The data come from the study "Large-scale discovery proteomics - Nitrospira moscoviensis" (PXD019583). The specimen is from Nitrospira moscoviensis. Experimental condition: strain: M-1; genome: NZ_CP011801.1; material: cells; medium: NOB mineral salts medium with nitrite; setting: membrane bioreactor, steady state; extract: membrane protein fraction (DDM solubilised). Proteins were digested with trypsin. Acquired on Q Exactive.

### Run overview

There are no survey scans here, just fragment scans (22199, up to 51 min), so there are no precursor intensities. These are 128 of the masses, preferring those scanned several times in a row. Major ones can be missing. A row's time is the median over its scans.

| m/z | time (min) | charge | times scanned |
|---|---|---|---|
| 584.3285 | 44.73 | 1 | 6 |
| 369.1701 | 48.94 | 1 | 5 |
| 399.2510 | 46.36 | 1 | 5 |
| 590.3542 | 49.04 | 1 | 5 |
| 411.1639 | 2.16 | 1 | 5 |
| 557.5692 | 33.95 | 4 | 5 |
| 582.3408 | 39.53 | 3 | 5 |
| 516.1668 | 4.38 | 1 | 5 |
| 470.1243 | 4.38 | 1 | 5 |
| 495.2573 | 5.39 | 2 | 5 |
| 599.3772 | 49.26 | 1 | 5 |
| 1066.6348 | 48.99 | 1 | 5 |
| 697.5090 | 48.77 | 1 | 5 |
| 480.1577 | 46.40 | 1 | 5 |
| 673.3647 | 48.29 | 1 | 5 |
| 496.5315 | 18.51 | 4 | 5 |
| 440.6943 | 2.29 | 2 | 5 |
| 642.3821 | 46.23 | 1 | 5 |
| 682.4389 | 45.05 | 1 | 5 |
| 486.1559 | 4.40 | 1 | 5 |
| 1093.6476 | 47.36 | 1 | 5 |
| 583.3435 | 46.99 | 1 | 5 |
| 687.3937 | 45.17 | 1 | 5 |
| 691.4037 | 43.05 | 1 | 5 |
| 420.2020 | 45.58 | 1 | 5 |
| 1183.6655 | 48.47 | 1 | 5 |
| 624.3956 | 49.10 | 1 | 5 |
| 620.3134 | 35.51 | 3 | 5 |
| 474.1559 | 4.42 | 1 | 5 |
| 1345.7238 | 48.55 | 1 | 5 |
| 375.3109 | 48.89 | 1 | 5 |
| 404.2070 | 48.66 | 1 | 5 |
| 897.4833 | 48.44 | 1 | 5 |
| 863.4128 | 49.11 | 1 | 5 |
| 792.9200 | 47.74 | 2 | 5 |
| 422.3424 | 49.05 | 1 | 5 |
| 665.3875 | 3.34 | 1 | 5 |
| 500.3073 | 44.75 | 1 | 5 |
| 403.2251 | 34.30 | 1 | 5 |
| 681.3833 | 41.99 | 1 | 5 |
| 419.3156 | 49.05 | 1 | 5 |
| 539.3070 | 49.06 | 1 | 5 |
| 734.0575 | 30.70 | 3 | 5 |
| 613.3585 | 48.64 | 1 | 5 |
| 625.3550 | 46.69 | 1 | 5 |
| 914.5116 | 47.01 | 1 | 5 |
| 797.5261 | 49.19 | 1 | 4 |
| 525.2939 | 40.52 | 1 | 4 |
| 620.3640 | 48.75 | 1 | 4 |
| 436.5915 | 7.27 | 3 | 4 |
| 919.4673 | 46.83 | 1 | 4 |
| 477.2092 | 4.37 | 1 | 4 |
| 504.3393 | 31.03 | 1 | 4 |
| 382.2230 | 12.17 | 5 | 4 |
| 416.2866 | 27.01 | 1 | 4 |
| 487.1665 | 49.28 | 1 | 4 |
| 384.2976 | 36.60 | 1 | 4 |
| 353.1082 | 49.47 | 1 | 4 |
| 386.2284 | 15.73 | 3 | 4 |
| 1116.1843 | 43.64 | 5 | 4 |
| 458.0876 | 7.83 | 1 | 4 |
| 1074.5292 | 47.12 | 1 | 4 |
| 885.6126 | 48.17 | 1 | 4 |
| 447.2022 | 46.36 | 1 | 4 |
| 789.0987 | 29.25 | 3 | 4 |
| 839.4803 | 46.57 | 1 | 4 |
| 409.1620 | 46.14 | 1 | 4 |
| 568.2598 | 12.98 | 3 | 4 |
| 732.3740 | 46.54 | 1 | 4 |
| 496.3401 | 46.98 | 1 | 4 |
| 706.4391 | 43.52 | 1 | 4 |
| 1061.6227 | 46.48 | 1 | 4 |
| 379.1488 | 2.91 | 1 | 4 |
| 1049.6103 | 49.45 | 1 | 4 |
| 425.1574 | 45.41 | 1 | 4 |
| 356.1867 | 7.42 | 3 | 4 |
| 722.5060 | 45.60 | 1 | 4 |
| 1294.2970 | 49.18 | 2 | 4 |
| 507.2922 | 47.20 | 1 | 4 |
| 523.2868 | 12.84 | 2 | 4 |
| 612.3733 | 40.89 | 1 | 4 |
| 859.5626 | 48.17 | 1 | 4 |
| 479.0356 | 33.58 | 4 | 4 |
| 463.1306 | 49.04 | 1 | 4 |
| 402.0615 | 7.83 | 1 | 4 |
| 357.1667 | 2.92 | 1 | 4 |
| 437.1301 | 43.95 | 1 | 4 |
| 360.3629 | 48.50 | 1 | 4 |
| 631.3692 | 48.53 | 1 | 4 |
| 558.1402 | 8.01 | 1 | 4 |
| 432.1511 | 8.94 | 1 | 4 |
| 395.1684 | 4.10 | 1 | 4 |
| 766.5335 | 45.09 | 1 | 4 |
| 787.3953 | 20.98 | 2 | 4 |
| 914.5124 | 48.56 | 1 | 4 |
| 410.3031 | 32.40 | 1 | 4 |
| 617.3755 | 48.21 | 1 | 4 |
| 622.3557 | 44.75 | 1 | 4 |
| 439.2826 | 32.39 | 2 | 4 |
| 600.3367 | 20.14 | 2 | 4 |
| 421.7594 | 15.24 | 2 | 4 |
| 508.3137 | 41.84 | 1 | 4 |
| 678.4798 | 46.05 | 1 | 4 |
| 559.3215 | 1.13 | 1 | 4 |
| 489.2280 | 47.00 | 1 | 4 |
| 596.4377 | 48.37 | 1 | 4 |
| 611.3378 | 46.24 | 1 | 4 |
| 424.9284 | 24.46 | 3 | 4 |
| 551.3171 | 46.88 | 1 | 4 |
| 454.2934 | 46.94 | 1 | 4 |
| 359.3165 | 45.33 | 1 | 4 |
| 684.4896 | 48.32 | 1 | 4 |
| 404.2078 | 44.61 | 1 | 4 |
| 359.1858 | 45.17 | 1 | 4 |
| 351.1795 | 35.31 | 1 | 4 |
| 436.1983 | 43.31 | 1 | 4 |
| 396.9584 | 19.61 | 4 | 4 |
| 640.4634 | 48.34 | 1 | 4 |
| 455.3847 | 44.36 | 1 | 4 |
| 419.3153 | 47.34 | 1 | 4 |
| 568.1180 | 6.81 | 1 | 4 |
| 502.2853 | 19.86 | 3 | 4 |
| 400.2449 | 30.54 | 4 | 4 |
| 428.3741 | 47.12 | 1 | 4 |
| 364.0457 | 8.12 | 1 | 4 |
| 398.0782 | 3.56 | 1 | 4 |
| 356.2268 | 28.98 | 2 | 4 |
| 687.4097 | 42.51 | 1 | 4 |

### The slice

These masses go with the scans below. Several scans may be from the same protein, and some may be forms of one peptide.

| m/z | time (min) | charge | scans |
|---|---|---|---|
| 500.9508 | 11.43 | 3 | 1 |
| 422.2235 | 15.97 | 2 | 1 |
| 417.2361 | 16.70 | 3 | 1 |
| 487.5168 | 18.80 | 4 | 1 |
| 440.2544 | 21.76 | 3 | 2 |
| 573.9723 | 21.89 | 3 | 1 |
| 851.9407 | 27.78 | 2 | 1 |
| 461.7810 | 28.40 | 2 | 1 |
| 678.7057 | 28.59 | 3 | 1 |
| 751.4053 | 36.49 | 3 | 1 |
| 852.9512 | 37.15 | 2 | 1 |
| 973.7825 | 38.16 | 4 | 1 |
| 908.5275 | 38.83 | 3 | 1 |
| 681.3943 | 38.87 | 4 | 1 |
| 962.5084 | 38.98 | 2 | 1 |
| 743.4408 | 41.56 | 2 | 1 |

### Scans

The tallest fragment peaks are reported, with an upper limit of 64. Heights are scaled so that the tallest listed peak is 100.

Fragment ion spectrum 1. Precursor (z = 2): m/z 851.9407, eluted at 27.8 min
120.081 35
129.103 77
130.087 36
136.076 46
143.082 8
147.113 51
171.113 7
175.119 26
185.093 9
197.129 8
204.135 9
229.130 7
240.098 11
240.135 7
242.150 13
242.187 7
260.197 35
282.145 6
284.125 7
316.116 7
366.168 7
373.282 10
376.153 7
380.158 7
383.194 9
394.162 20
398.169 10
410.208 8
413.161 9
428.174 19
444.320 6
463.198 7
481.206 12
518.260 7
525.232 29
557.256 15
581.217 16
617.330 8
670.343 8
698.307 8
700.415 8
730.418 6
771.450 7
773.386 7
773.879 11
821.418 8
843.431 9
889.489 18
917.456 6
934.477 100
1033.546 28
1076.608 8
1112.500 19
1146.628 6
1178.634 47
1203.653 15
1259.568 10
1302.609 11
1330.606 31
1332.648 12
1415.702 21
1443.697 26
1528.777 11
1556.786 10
Annotated peaks: imm. F (120.08), y1-H2O+ (129.10), y1-NH3+ (130.09), y1+ (147.11), b2+ (240.10), y2-H2O+ (242.19), y2+ (260.20), y3+ (373.28), b4-H2O+ (380.16), b4+ (398.17), y4+ (444.32), b5-H2O+ (481.21), b7+ (698.31), p-NH3++ (843.43), y9+ (1076.61), b10+ (1112.50), b11+ (1259.57), a12+ (1302.61), b12+ (1330.61), a13+ (1415.70), b13+ (1443.70), a14+ (1528.78), b14+ (1556.79)
ID: (pyro)-QQGTTQAEREFALLK
P(correct): 0.99
Alternatives: none close

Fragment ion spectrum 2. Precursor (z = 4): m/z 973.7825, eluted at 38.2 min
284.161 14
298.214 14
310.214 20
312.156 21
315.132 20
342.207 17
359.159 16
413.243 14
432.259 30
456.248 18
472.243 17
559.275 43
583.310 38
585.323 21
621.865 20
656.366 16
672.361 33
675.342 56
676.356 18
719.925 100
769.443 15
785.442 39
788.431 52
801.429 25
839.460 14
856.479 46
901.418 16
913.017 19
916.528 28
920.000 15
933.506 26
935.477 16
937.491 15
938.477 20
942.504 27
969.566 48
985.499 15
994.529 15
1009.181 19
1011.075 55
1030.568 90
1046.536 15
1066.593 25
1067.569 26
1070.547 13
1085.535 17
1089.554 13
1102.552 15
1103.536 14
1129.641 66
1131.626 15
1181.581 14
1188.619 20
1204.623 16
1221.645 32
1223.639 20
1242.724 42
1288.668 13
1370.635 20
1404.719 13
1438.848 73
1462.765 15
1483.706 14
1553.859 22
Annotated peaks: no ion series assigned
ID: no peptide assigned

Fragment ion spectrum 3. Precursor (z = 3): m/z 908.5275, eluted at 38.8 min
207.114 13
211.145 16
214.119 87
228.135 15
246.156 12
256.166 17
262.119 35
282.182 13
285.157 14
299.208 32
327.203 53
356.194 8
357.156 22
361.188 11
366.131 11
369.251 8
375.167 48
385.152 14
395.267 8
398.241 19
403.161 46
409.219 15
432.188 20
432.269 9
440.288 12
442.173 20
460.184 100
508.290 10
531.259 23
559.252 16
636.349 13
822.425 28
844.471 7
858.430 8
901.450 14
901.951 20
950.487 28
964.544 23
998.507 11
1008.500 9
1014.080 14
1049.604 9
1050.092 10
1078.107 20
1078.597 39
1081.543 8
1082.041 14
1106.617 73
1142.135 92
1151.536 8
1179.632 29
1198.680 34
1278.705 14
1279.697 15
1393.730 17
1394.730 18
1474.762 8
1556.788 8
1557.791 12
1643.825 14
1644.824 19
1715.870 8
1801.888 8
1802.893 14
Annotated peaks: b3+ (214.12), internal-GAV (228.14), internal-AAL (256.17), internal-GGAV (285.16), a4+ (299.21), b4+ (327.20), internal-AALI (369.25), y3+ (432.27), b5+ (440.29), y8-NH3+ (901.45), y19++ (964.54), y9-NH3+ (998.51), y20++ (1014.08), y21++ (1049.60), y22++ (1078.11), y23++ (1106.62), y24++ (1142.14), y25++ (1198.68)
ID: AAALIAGGAVIGAGLGLLFAPQTGAETRR at M+1
P(correct): 0.90
Alternatives: none close

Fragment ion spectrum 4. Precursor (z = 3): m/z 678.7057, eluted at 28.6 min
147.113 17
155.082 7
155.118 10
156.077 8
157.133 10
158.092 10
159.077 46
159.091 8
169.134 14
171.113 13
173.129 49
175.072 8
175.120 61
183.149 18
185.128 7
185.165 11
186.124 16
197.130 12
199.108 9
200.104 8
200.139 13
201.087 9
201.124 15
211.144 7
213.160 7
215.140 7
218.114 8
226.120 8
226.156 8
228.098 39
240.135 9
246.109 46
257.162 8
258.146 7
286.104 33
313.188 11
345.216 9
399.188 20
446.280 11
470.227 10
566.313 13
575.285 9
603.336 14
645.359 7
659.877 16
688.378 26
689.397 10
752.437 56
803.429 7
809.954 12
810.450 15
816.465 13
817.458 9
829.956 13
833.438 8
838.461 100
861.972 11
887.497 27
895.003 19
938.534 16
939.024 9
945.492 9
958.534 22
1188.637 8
Annotated peaks: y1-NH3+ (158.09), b2+ (159.08), internal-IG (171.11), internal-SI-CO (173.13), y1+ (175.12), internal-GK (186.12), internal-SI (201.12), a3+ (218.11), b3-H2O+ (228.10), internal-GSI-H2O (240.14), b3+ (246.11), y2-NH3+ (257.16), internal-GSI (258.15), internal-GKIF (446.28), y10++ (603.34), y11++ (659.88), y13++ (752.44), y7+ (803.43), y14++ (809.95), y14++ iso1 (810.45), y15-NH3++ (829.96), y15++ (838.46), y16++ (895.00), y10-NH3+ (1188.64)
ID: TGSIGDGKIFVRDLETAVR
P(correct): 0.99
Alternatives: none close

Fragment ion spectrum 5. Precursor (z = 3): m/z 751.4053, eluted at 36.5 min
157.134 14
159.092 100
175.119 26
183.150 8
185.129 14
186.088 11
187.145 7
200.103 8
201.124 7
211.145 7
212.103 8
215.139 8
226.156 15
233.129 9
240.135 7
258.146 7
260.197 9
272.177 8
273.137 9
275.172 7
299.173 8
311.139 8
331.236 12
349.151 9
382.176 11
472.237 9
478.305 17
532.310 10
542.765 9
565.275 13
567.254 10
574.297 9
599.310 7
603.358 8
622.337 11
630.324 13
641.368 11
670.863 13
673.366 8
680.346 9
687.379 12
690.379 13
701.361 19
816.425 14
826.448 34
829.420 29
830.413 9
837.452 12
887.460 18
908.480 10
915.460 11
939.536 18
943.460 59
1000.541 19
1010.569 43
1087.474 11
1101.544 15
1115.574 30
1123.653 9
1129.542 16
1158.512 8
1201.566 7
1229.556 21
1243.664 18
Annotated peaks: internal-IA-CO (157.13), imm. W (159.09), internal-IA (185.13), internal-GQ (186.09), internal-AQ (200.10), y2+ (260.20), internal-LGQ (299.17), internal-YF (311.14), y3+ (331.24), internal-GQY (349.15), internal-YFA (382.18), b9++ (472.24), y4+ (478.31), b10++ (565.28), b6+ (630.32), y5+ (641.37), a7+ (673.37), b7+ (701.36), y7+ (826.45), b8+ (829.42), y8+ (939.54), b9+ (943.46), y9+ (1010.57), a10+ (1101.54), y10+ (1123.65), b10+ (1129.54)
ID: TARETAAQNWIALGQYFAIK
P(correct): 0.90
Alternatives: none close

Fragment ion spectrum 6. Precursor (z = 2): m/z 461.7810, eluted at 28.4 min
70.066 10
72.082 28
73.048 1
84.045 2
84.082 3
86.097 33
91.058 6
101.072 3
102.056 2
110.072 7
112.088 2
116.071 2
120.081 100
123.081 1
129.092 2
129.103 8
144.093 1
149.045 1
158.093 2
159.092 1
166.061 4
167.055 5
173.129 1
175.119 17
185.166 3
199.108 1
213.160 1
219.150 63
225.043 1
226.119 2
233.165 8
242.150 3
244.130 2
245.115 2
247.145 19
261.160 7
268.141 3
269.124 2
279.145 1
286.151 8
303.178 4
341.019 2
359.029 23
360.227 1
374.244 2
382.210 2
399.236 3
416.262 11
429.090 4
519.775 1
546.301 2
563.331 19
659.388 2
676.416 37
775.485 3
Annotated peaks: imm. V (72.08), imm. Q-NH3 (84.05), imm. L/I (86.10), imm. Q (101.07), imm. R-NH3 (112.09), imm. F (120.08), y1-NH3+ (158.09), y1+ (175.12), internal-VL-CO (185.17), internal-VL (213.16), a2+ (219.15), internal-LF-CO (233.17), internal-LQ (242.15), b2+ (247.15), internal-LF (261.16), y2-NH3+ (286.15), y2+ (303.18), b3+ (360.23), internal-LFL (374.24), y3-NH3+ (399.24), y3+ (416.26), y4-NH3+ (546.30), y4+ (563.33), y5-NH3+ (659.39), y5+ (676.42), y6+ (775.49)
ID: FVLFLQR
P(correct): 0.99
Alternatives: none close

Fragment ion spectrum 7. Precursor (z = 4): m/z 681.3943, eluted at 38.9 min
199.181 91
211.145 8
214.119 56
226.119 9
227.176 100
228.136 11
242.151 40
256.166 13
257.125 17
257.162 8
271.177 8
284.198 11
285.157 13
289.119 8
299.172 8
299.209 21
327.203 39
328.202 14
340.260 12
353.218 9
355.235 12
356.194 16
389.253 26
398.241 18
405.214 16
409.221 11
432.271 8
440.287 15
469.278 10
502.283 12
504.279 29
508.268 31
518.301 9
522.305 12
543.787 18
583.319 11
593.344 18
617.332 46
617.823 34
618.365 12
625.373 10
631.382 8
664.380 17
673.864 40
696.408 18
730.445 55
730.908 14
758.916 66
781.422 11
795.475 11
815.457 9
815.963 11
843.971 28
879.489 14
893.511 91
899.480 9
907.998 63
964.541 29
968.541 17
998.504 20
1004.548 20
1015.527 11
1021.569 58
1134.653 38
Annotated peaks: b3+ (214.12), internal-GAV (228.14), internal-IAG (242.15), internal-AAL (256.17), internal-AGGA (257.13), internal-AVI (284.20), internal-GGAV (285.16), internal-IAGG (299.17), a4+ (299.21), b4+ (327.20), internal-LIAG (355.24), y3+ (432.27), b5+ (440.29), y9++ (508.27), y10++ (543.79), b8+ (625.37), y12++ (673.86), b9+ (696.41), y14++ (758.92), b10+ (795.48), y15++ (815.46), y15++ iso1 (815.96), y16++ (843.97), y17++ (879.49), y18-NH3++ (899.48), y18++ (908.00), y19++ (964.54), y9-NH3+ (998.50), y9+ (1015.53)
ID: AAALIAGGAVIGAGLGLLFAPQTGAETRR
P(correct): 0.99
Alternatives: none close

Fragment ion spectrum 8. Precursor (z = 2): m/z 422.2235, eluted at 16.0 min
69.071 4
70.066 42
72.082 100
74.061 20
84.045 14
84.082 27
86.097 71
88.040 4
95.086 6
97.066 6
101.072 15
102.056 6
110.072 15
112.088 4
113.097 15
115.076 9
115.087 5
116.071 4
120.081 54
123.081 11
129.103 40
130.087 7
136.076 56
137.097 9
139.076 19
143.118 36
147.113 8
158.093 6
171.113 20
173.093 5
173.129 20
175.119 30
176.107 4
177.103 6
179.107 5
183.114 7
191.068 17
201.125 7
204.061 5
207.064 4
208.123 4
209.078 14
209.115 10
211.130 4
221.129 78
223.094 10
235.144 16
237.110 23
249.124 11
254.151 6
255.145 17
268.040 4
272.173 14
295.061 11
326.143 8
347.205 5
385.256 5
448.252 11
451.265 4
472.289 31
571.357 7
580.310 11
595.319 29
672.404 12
Annotated peaks: a1+ (74.06), imm. R-NH3 (112.09), imm. F (120.08), y1-NH3+ (158.09), y1+ (175.12), a2+ (221.13), b2+ (249.12), y3+ (347.21), y4+ (448.25), y5+ (595.32)
ID: TFFTATR
P(correct): 0.95
Alternatives: none close
Probable co-eluting peptide: VATVSLPR, charge 2, m/z 421.76; its peaks: b2+ (171.11), y2+ (272.17), y3+ (385.26), y4+ (472.29), y5+ (571.36), y6+ (672.40)

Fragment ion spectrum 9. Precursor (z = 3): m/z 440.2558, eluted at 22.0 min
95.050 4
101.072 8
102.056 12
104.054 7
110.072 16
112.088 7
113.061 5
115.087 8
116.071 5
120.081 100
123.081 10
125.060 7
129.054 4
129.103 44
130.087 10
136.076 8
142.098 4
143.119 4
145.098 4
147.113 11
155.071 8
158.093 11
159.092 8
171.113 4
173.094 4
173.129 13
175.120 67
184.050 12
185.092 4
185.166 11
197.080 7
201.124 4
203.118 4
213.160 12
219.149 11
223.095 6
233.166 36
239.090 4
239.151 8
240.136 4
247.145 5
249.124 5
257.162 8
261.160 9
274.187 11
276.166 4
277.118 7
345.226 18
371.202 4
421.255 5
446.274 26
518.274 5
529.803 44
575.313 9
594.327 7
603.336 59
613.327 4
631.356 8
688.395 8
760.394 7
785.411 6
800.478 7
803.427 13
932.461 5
Against scan 4, the neutral mass is about 715.35 Da lighter. The peaks in common include scan 4's y1+, y7+ and y10++.
Annotated peaks: imm. E (102.06), imm. R-NH3 (112.09), imm. F (120.08), internal-AV-CO (143.12), internal-TA-CO (145.10), y1-NH3+ (158.09), internal-AV (171.11), internal-TA (173.09), y1+ (175.12), internal-FV-CO (219.15), a2+ (233.17), internal-FV (247.15), y2-NH3+ (257.16), b2+ (261.16), y2+ (274.19), y3+ (345.23), internal-VRD (371.20), y4+ (446.27), internal-FVRD (518.27), y9++ (529.80), y5+ (575.31), y10-H2O++ (594.33), y10++ (603.34), b5+ (631.36), y6+ (688.40), y7-H2O+ (785.41), y7+ (803.43)
ID: IFVRDLETAVR
P(correct): 0.99
Alternatives: none close

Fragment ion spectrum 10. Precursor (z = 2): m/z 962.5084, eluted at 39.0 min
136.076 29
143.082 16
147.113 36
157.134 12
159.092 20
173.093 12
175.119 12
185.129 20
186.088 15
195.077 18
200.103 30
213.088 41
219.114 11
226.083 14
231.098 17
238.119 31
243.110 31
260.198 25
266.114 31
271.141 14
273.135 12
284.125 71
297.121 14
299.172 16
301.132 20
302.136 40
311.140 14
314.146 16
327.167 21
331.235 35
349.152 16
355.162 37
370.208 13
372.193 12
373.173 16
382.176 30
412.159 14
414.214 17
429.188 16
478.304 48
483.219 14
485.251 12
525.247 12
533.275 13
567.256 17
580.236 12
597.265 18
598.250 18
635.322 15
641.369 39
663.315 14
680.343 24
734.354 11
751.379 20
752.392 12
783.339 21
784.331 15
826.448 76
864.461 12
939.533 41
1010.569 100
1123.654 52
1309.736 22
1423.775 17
Against scan 5, the neutral mass is about 328.19 Da lighter. Recurring here: that scan's y2+, y3+, y4+, y5+, y7+, y8+, y9+ and y10+. Shifted by that mass: scan 5's b6+ to 302.14 (b3+ here), b7+ to 373.17 (b4+ here).
Annotated peaks: imm. Y (136.08), internal-AA (143.08), y1+ (147.11), internal-IA-CO (157.13), imm. W (159.09), internal-TA (173.09), internal-IA (185.13), internal-GQ (186.09), internal-AQ (200.10), b2-H2O+ (213.09), internal-FA (219.11), b2+ (231.10), internal-QN (243.11), y2+ (260.20), internal-AAQ (271.14), internal-NW-CO (273.14), b3-H2O+ (284.13), internal-LGQ (299.17), internal-NW (301.13), b3+ (302.14), internal-YF (311.14), internal-AQN (314.15), y3+ (331.24), internal-GQY (349.15), b4-H2O+ (355.16), internal-ALGQ (370.21), b4+ (373.17), internal-YFA (382.18), internal-NWI (414.21), internal-QNW (429.19), y4+ (478.30), b5-H2O+ (483.22), internal-NWIA (485.25), b6-H2O+ (597.27), b6-NH3+ (598.25), y5+ (641.37), b7-H2O+ (783.34), b7-NH3+ (784.33), y7+ (826.45), y8+ (939.53), y9+ (1010.57), y10+ (1123.65), y11+ (1309.74), y12+ (1423.78)
ID: ETAAQNWIALGQYFAIK
P(correct): 0.99
Alternatives: none close

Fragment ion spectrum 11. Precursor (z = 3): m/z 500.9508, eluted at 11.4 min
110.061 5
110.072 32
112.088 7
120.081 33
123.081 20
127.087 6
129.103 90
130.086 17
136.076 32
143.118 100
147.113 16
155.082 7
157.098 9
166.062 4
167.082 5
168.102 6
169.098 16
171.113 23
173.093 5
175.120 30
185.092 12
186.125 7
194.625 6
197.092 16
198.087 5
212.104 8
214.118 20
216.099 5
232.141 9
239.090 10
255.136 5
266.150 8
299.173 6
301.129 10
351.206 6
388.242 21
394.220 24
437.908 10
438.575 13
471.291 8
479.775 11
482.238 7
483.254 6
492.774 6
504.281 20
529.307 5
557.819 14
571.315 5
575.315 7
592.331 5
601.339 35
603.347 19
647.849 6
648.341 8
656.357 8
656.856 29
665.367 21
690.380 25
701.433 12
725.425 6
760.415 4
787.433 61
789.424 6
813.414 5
Annotated peaks: imm. R-NH3 (112.09), a2+ (143.12), b2+ (171.11), y1+ (175.12), y3++ (194.63), y2+ (232.14), b3+ (299.17), y6++ (351.21), y3+ (388.24), y8++ (479.78), y9++ (529.31), y10++ (557.82), y11-H2O++ (592.33), y11++ (601.34), y12-H2O++ (656.36), y12-NH3++ (656.86), y12++ (665.37), y7-NH3+ (813.41)
ID: AVQSGVKEVVDRGR at M+1
P(correct): 0.99
Alternatives: none close

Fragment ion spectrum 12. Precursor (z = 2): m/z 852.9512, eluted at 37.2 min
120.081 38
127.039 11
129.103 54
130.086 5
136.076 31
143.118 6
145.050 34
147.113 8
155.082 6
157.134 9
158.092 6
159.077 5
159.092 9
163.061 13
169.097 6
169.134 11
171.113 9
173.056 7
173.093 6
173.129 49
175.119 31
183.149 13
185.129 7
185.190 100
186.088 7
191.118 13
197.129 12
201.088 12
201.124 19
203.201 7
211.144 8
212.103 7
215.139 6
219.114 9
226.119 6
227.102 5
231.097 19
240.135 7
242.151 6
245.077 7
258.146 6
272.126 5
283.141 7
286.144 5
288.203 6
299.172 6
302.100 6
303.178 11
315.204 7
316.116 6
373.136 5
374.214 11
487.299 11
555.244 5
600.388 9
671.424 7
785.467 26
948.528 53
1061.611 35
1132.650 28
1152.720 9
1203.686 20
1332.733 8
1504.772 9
Annotated peaks: imm. Y (136.08), internal-IG-CO (143.12), internal-AL-CO (157.13), y1-NH3+ (158.09), internal-IG (171.11), internal-GD (173.06), internal-EA-CO (173.09), a2+ (173.13), y1+ (175.12), internal-AL (185.13), internal-NA (186.09), internal-EA (201.09), b2+ (201.12), b3-H2O+ (240.14), internal-LAG (242.15), internal-DE (245.08), b3+ (258.15), internal-EAA (272.13), internal-NAL (299.17), internal-GDE (302.10), y3+ (303.18), internal-DEA (316.12), internal-GDEA (373.14), y4+ (374.21), y5+ (487.30), b6-H2O+ (555.24), y6+ (600.39), y7+ (671.42), y8+ (785.47), y9+ (948.53), y10+ (1061.61), y11+ (1132.65), y12+ (1203.69), y13+ (1332.73), y15+ (1504.77)
ID: SIGDEAALYNALLAGAR
P(correct): 0.99
Alternatives: none close

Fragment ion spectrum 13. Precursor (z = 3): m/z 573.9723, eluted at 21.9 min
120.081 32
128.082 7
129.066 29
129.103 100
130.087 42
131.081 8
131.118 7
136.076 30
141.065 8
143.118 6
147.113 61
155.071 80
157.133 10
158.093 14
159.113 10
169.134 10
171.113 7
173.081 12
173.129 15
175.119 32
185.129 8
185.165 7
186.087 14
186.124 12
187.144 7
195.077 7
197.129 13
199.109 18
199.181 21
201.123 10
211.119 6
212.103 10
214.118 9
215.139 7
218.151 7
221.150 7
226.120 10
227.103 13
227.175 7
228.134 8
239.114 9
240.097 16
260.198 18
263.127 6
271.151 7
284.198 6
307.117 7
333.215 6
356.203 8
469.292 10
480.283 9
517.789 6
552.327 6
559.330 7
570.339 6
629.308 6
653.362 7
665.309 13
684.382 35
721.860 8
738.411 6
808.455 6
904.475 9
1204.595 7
Annotated peaks: imm. F (120.08), y1-H2O+ (129.10), y1-NH3+ (130.09), y1+ (147.11), y3++ (187.14), b2-H2O+ (239.11), b2-NH3+ (240.10), y2+ (260.20), y11++ (653.36), b12-H2O++ (665.31), b13-H2O++ (721.86)
ID: QQGTTQAEREFALLK
P(correct): 0.90
Alternatives: none close

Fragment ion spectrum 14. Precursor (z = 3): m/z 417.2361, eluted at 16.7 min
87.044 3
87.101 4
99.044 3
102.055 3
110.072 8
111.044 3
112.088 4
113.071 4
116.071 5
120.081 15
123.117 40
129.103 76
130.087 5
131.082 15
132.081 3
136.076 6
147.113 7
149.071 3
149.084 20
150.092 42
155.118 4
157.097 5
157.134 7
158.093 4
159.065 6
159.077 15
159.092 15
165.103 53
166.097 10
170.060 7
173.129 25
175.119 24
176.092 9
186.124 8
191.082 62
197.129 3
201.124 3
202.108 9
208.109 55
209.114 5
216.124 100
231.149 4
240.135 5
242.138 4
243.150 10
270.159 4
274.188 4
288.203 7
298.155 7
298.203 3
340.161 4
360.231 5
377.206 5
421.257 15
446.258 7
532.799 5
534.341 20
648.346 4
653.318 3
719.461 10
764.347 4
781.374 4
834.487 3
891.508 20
Compared with scan 4, this peptide measures about 784.41 Da lighter. The peaks in common include scan 4's b2+ and y1+. Moved by the same mass, divided by the ion's charge: that scan's y13++ to 360.23 (y6++ here), y15++ to 446.26 (y8++ here).
Annotated peaks: imm. R-NH3 (112.09), imm. F (120.08), a2+ (131.08), y1-NH3+ (158.09), b2+ (159.08), y1+ (175.12), y2+ (274.19), y6++ (360.23), y3+ (421.26), y8++ (446.26), y4+ (534.34), y6+ (719.46), y7+ (834.49), y8+ (891.51)
ID: TGSIGDGKIFVR
P(correct): 0.99
Alternatives: none close

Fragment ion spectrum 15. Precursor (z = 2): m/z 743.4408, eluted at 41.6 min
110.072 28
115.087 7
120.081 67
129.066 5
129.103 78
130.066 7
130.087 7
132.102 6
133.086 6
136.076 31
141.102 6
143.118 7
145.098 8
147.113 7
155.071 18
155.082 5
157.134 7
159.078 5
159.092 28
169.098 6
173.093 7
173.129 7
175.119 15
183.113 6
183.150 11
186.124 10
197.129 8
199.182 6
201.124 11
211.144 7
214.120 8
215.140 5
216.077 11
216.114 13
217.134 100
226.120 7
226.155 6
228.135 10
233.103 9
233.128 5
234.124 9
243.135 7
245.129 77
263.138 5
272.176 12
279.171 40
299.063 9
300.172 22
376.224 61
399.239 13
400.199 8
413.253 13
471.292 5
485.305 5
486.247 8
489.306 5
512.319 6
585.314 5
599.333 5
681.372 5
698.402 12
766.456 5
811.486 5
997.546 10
Annotated peaks: imm. F (120.08), y1+ (132.10), imm. W (159.09), b2-NH3+ (169.10), b2+ (186.12), a3+ (272.18), y2+ (279.17), b3+ (300.17), y3+ (376.22), b4+ (399.24), internal-NVW (400.20), internal-LWL (413.25), y4+ (489.31), b5+ (585.31), internal-WLWL (599.33), b6-NH3+ (681.37), b6+ (698.40), b8+ (997.55)
ID: GKNVWLWLLPFL
P(correct): 0.99
Alternatives: none close

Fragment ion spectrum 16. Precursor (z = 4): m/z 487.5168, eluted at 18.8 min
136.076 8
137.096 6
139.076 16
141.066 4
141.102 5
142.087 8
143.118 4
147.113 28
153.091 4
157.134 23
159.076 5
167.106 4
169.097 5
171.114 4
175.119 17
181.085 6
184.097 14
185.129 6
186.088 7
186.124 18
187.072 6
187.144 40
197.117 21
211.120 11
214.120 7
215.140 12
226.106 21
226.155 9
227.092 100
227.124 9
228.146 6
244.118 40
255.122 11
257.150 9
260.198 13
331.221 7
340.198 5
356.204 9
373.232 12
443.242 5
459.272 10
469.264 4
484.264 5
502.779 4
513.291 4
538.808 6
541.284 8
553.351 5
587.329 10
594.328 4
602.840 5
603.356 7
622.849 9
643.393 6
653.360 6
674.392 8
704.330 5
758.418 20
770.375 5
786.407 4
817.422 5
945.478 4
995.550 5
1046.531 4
Relative to scan 13, the neutral mass is about 227.14 Da heavier. Shared peaks include scan 13's y1+, y2+, y3++ and y11++.
Annotated peaks: y1+ (147.11), y3++ (187.14), b2-NH3+ (211.12), b2+ (228.15), y2+ (260.20), b3+ (356.20), b4+ (484.26), a5+ (513.29), y9++ (538.81), b5+ (541.28), y10-NH3++ (594.33), y10++ (602.84), y11++ (653.36)
ID: ARQQGTTQAEREFALLK
P(correct): 0.99
Alternatives: none close

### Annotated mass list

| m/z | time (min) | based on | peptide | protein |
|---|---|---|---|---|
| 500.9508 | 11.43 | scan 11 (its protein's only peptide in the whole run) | AVQSGVKEVVDRGR at M+1 | General stress protein (A0A0K2GCI8) (rests on one peptide) |
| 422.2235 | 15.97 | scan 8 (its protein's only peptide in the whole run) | TFFTATR | Glycosyl transferase, family 2 (A0A0K2GHC9) (rests on one peptide) |
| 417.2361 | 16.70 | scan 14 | TGSIGDGKIFVR | glnB |
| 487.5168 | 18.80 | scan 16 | ARQQGTTQAEREFALLK | Tetratricopeptide repeat protein (A0A0K2GGZ1) |
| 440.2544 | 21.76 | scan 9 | IFVRDLETAVR | glnB |
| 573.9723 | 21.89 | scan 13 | QQGTTQAEREFALLK | Tetratricopeptide repeat protein (A0A0K2GGZ1) |
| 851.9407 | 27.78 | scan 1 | (pyro)-QQGTTQAEREFALLK | Tetratricopeptide repeat protein (A0A0K2GGZ1) |
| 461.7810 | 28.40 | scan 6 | FVLFLQR | Uncharacterized protein (A0A0K2GDN3) |
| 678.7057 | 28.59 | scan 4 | TGSIGDGKIFVRDLETAVR | glnB |
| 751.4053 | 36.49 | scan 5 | TARETAAQNWIALGQYFAIK | Tetratricopeptide repeat protein (A0A0K2GGZ1) |
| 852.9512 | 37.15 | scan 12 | SIGDEAALYNALLAGAR | Pentapeptide repeat protein (A0A0K2GGY8) |
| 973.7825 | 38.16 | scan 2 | unassigned | - |
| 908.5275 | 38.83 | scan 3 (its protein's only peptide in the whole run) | AAALIAGGAVIGAGLGLLFAPQTGAETRR at M+1 | General stress protein (A0A0K2GCI8) (rests on one peptide) |
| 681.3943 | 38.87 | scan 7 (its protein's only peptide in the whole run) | AAALIAGGAVIGAGLGLLFAPQTGAETRR | General stress protein (A0A0K2GCI8) (rests on one peptide) |
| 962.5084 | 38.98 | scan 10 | ETAAQNWIALGQYFAIK | Tetratricopeptide repeat protein (A0A0K2GGZ1) |
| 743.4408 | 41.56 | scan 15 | GKNVWLWLLPFL | Uncharacterized protein (A0A0K2GDN3) |

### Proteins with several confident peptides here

- Scans 1, 5, 10, 13 and 16: 4 peptides of Tetratricopeptide repeat protein (NITMOv2_3816, A0A0K2GGZ1). These scans cover residues 75-111 of its 160 residues.
- Scans 3, 7 and 11: 2 peptides of General stress protein (NITMOv2_2260, A0A0K2GCI8). These scans cover residues 11-39 and 58-71 of its 88 residues.
- Scans 4, 9 and 14: 3 peptides of Nitrogen regulatory protein PII (glnB, A0A0K2G9Q0). These scans cover residues 83-101 of its 112 residues.
- Scans 6 and 15: 2 peptides of Uncharacterized protein (NITMOv2_2307, A0A0K2GDN3). These scans cover residues 66-77 and 87-93 of its 96 residues.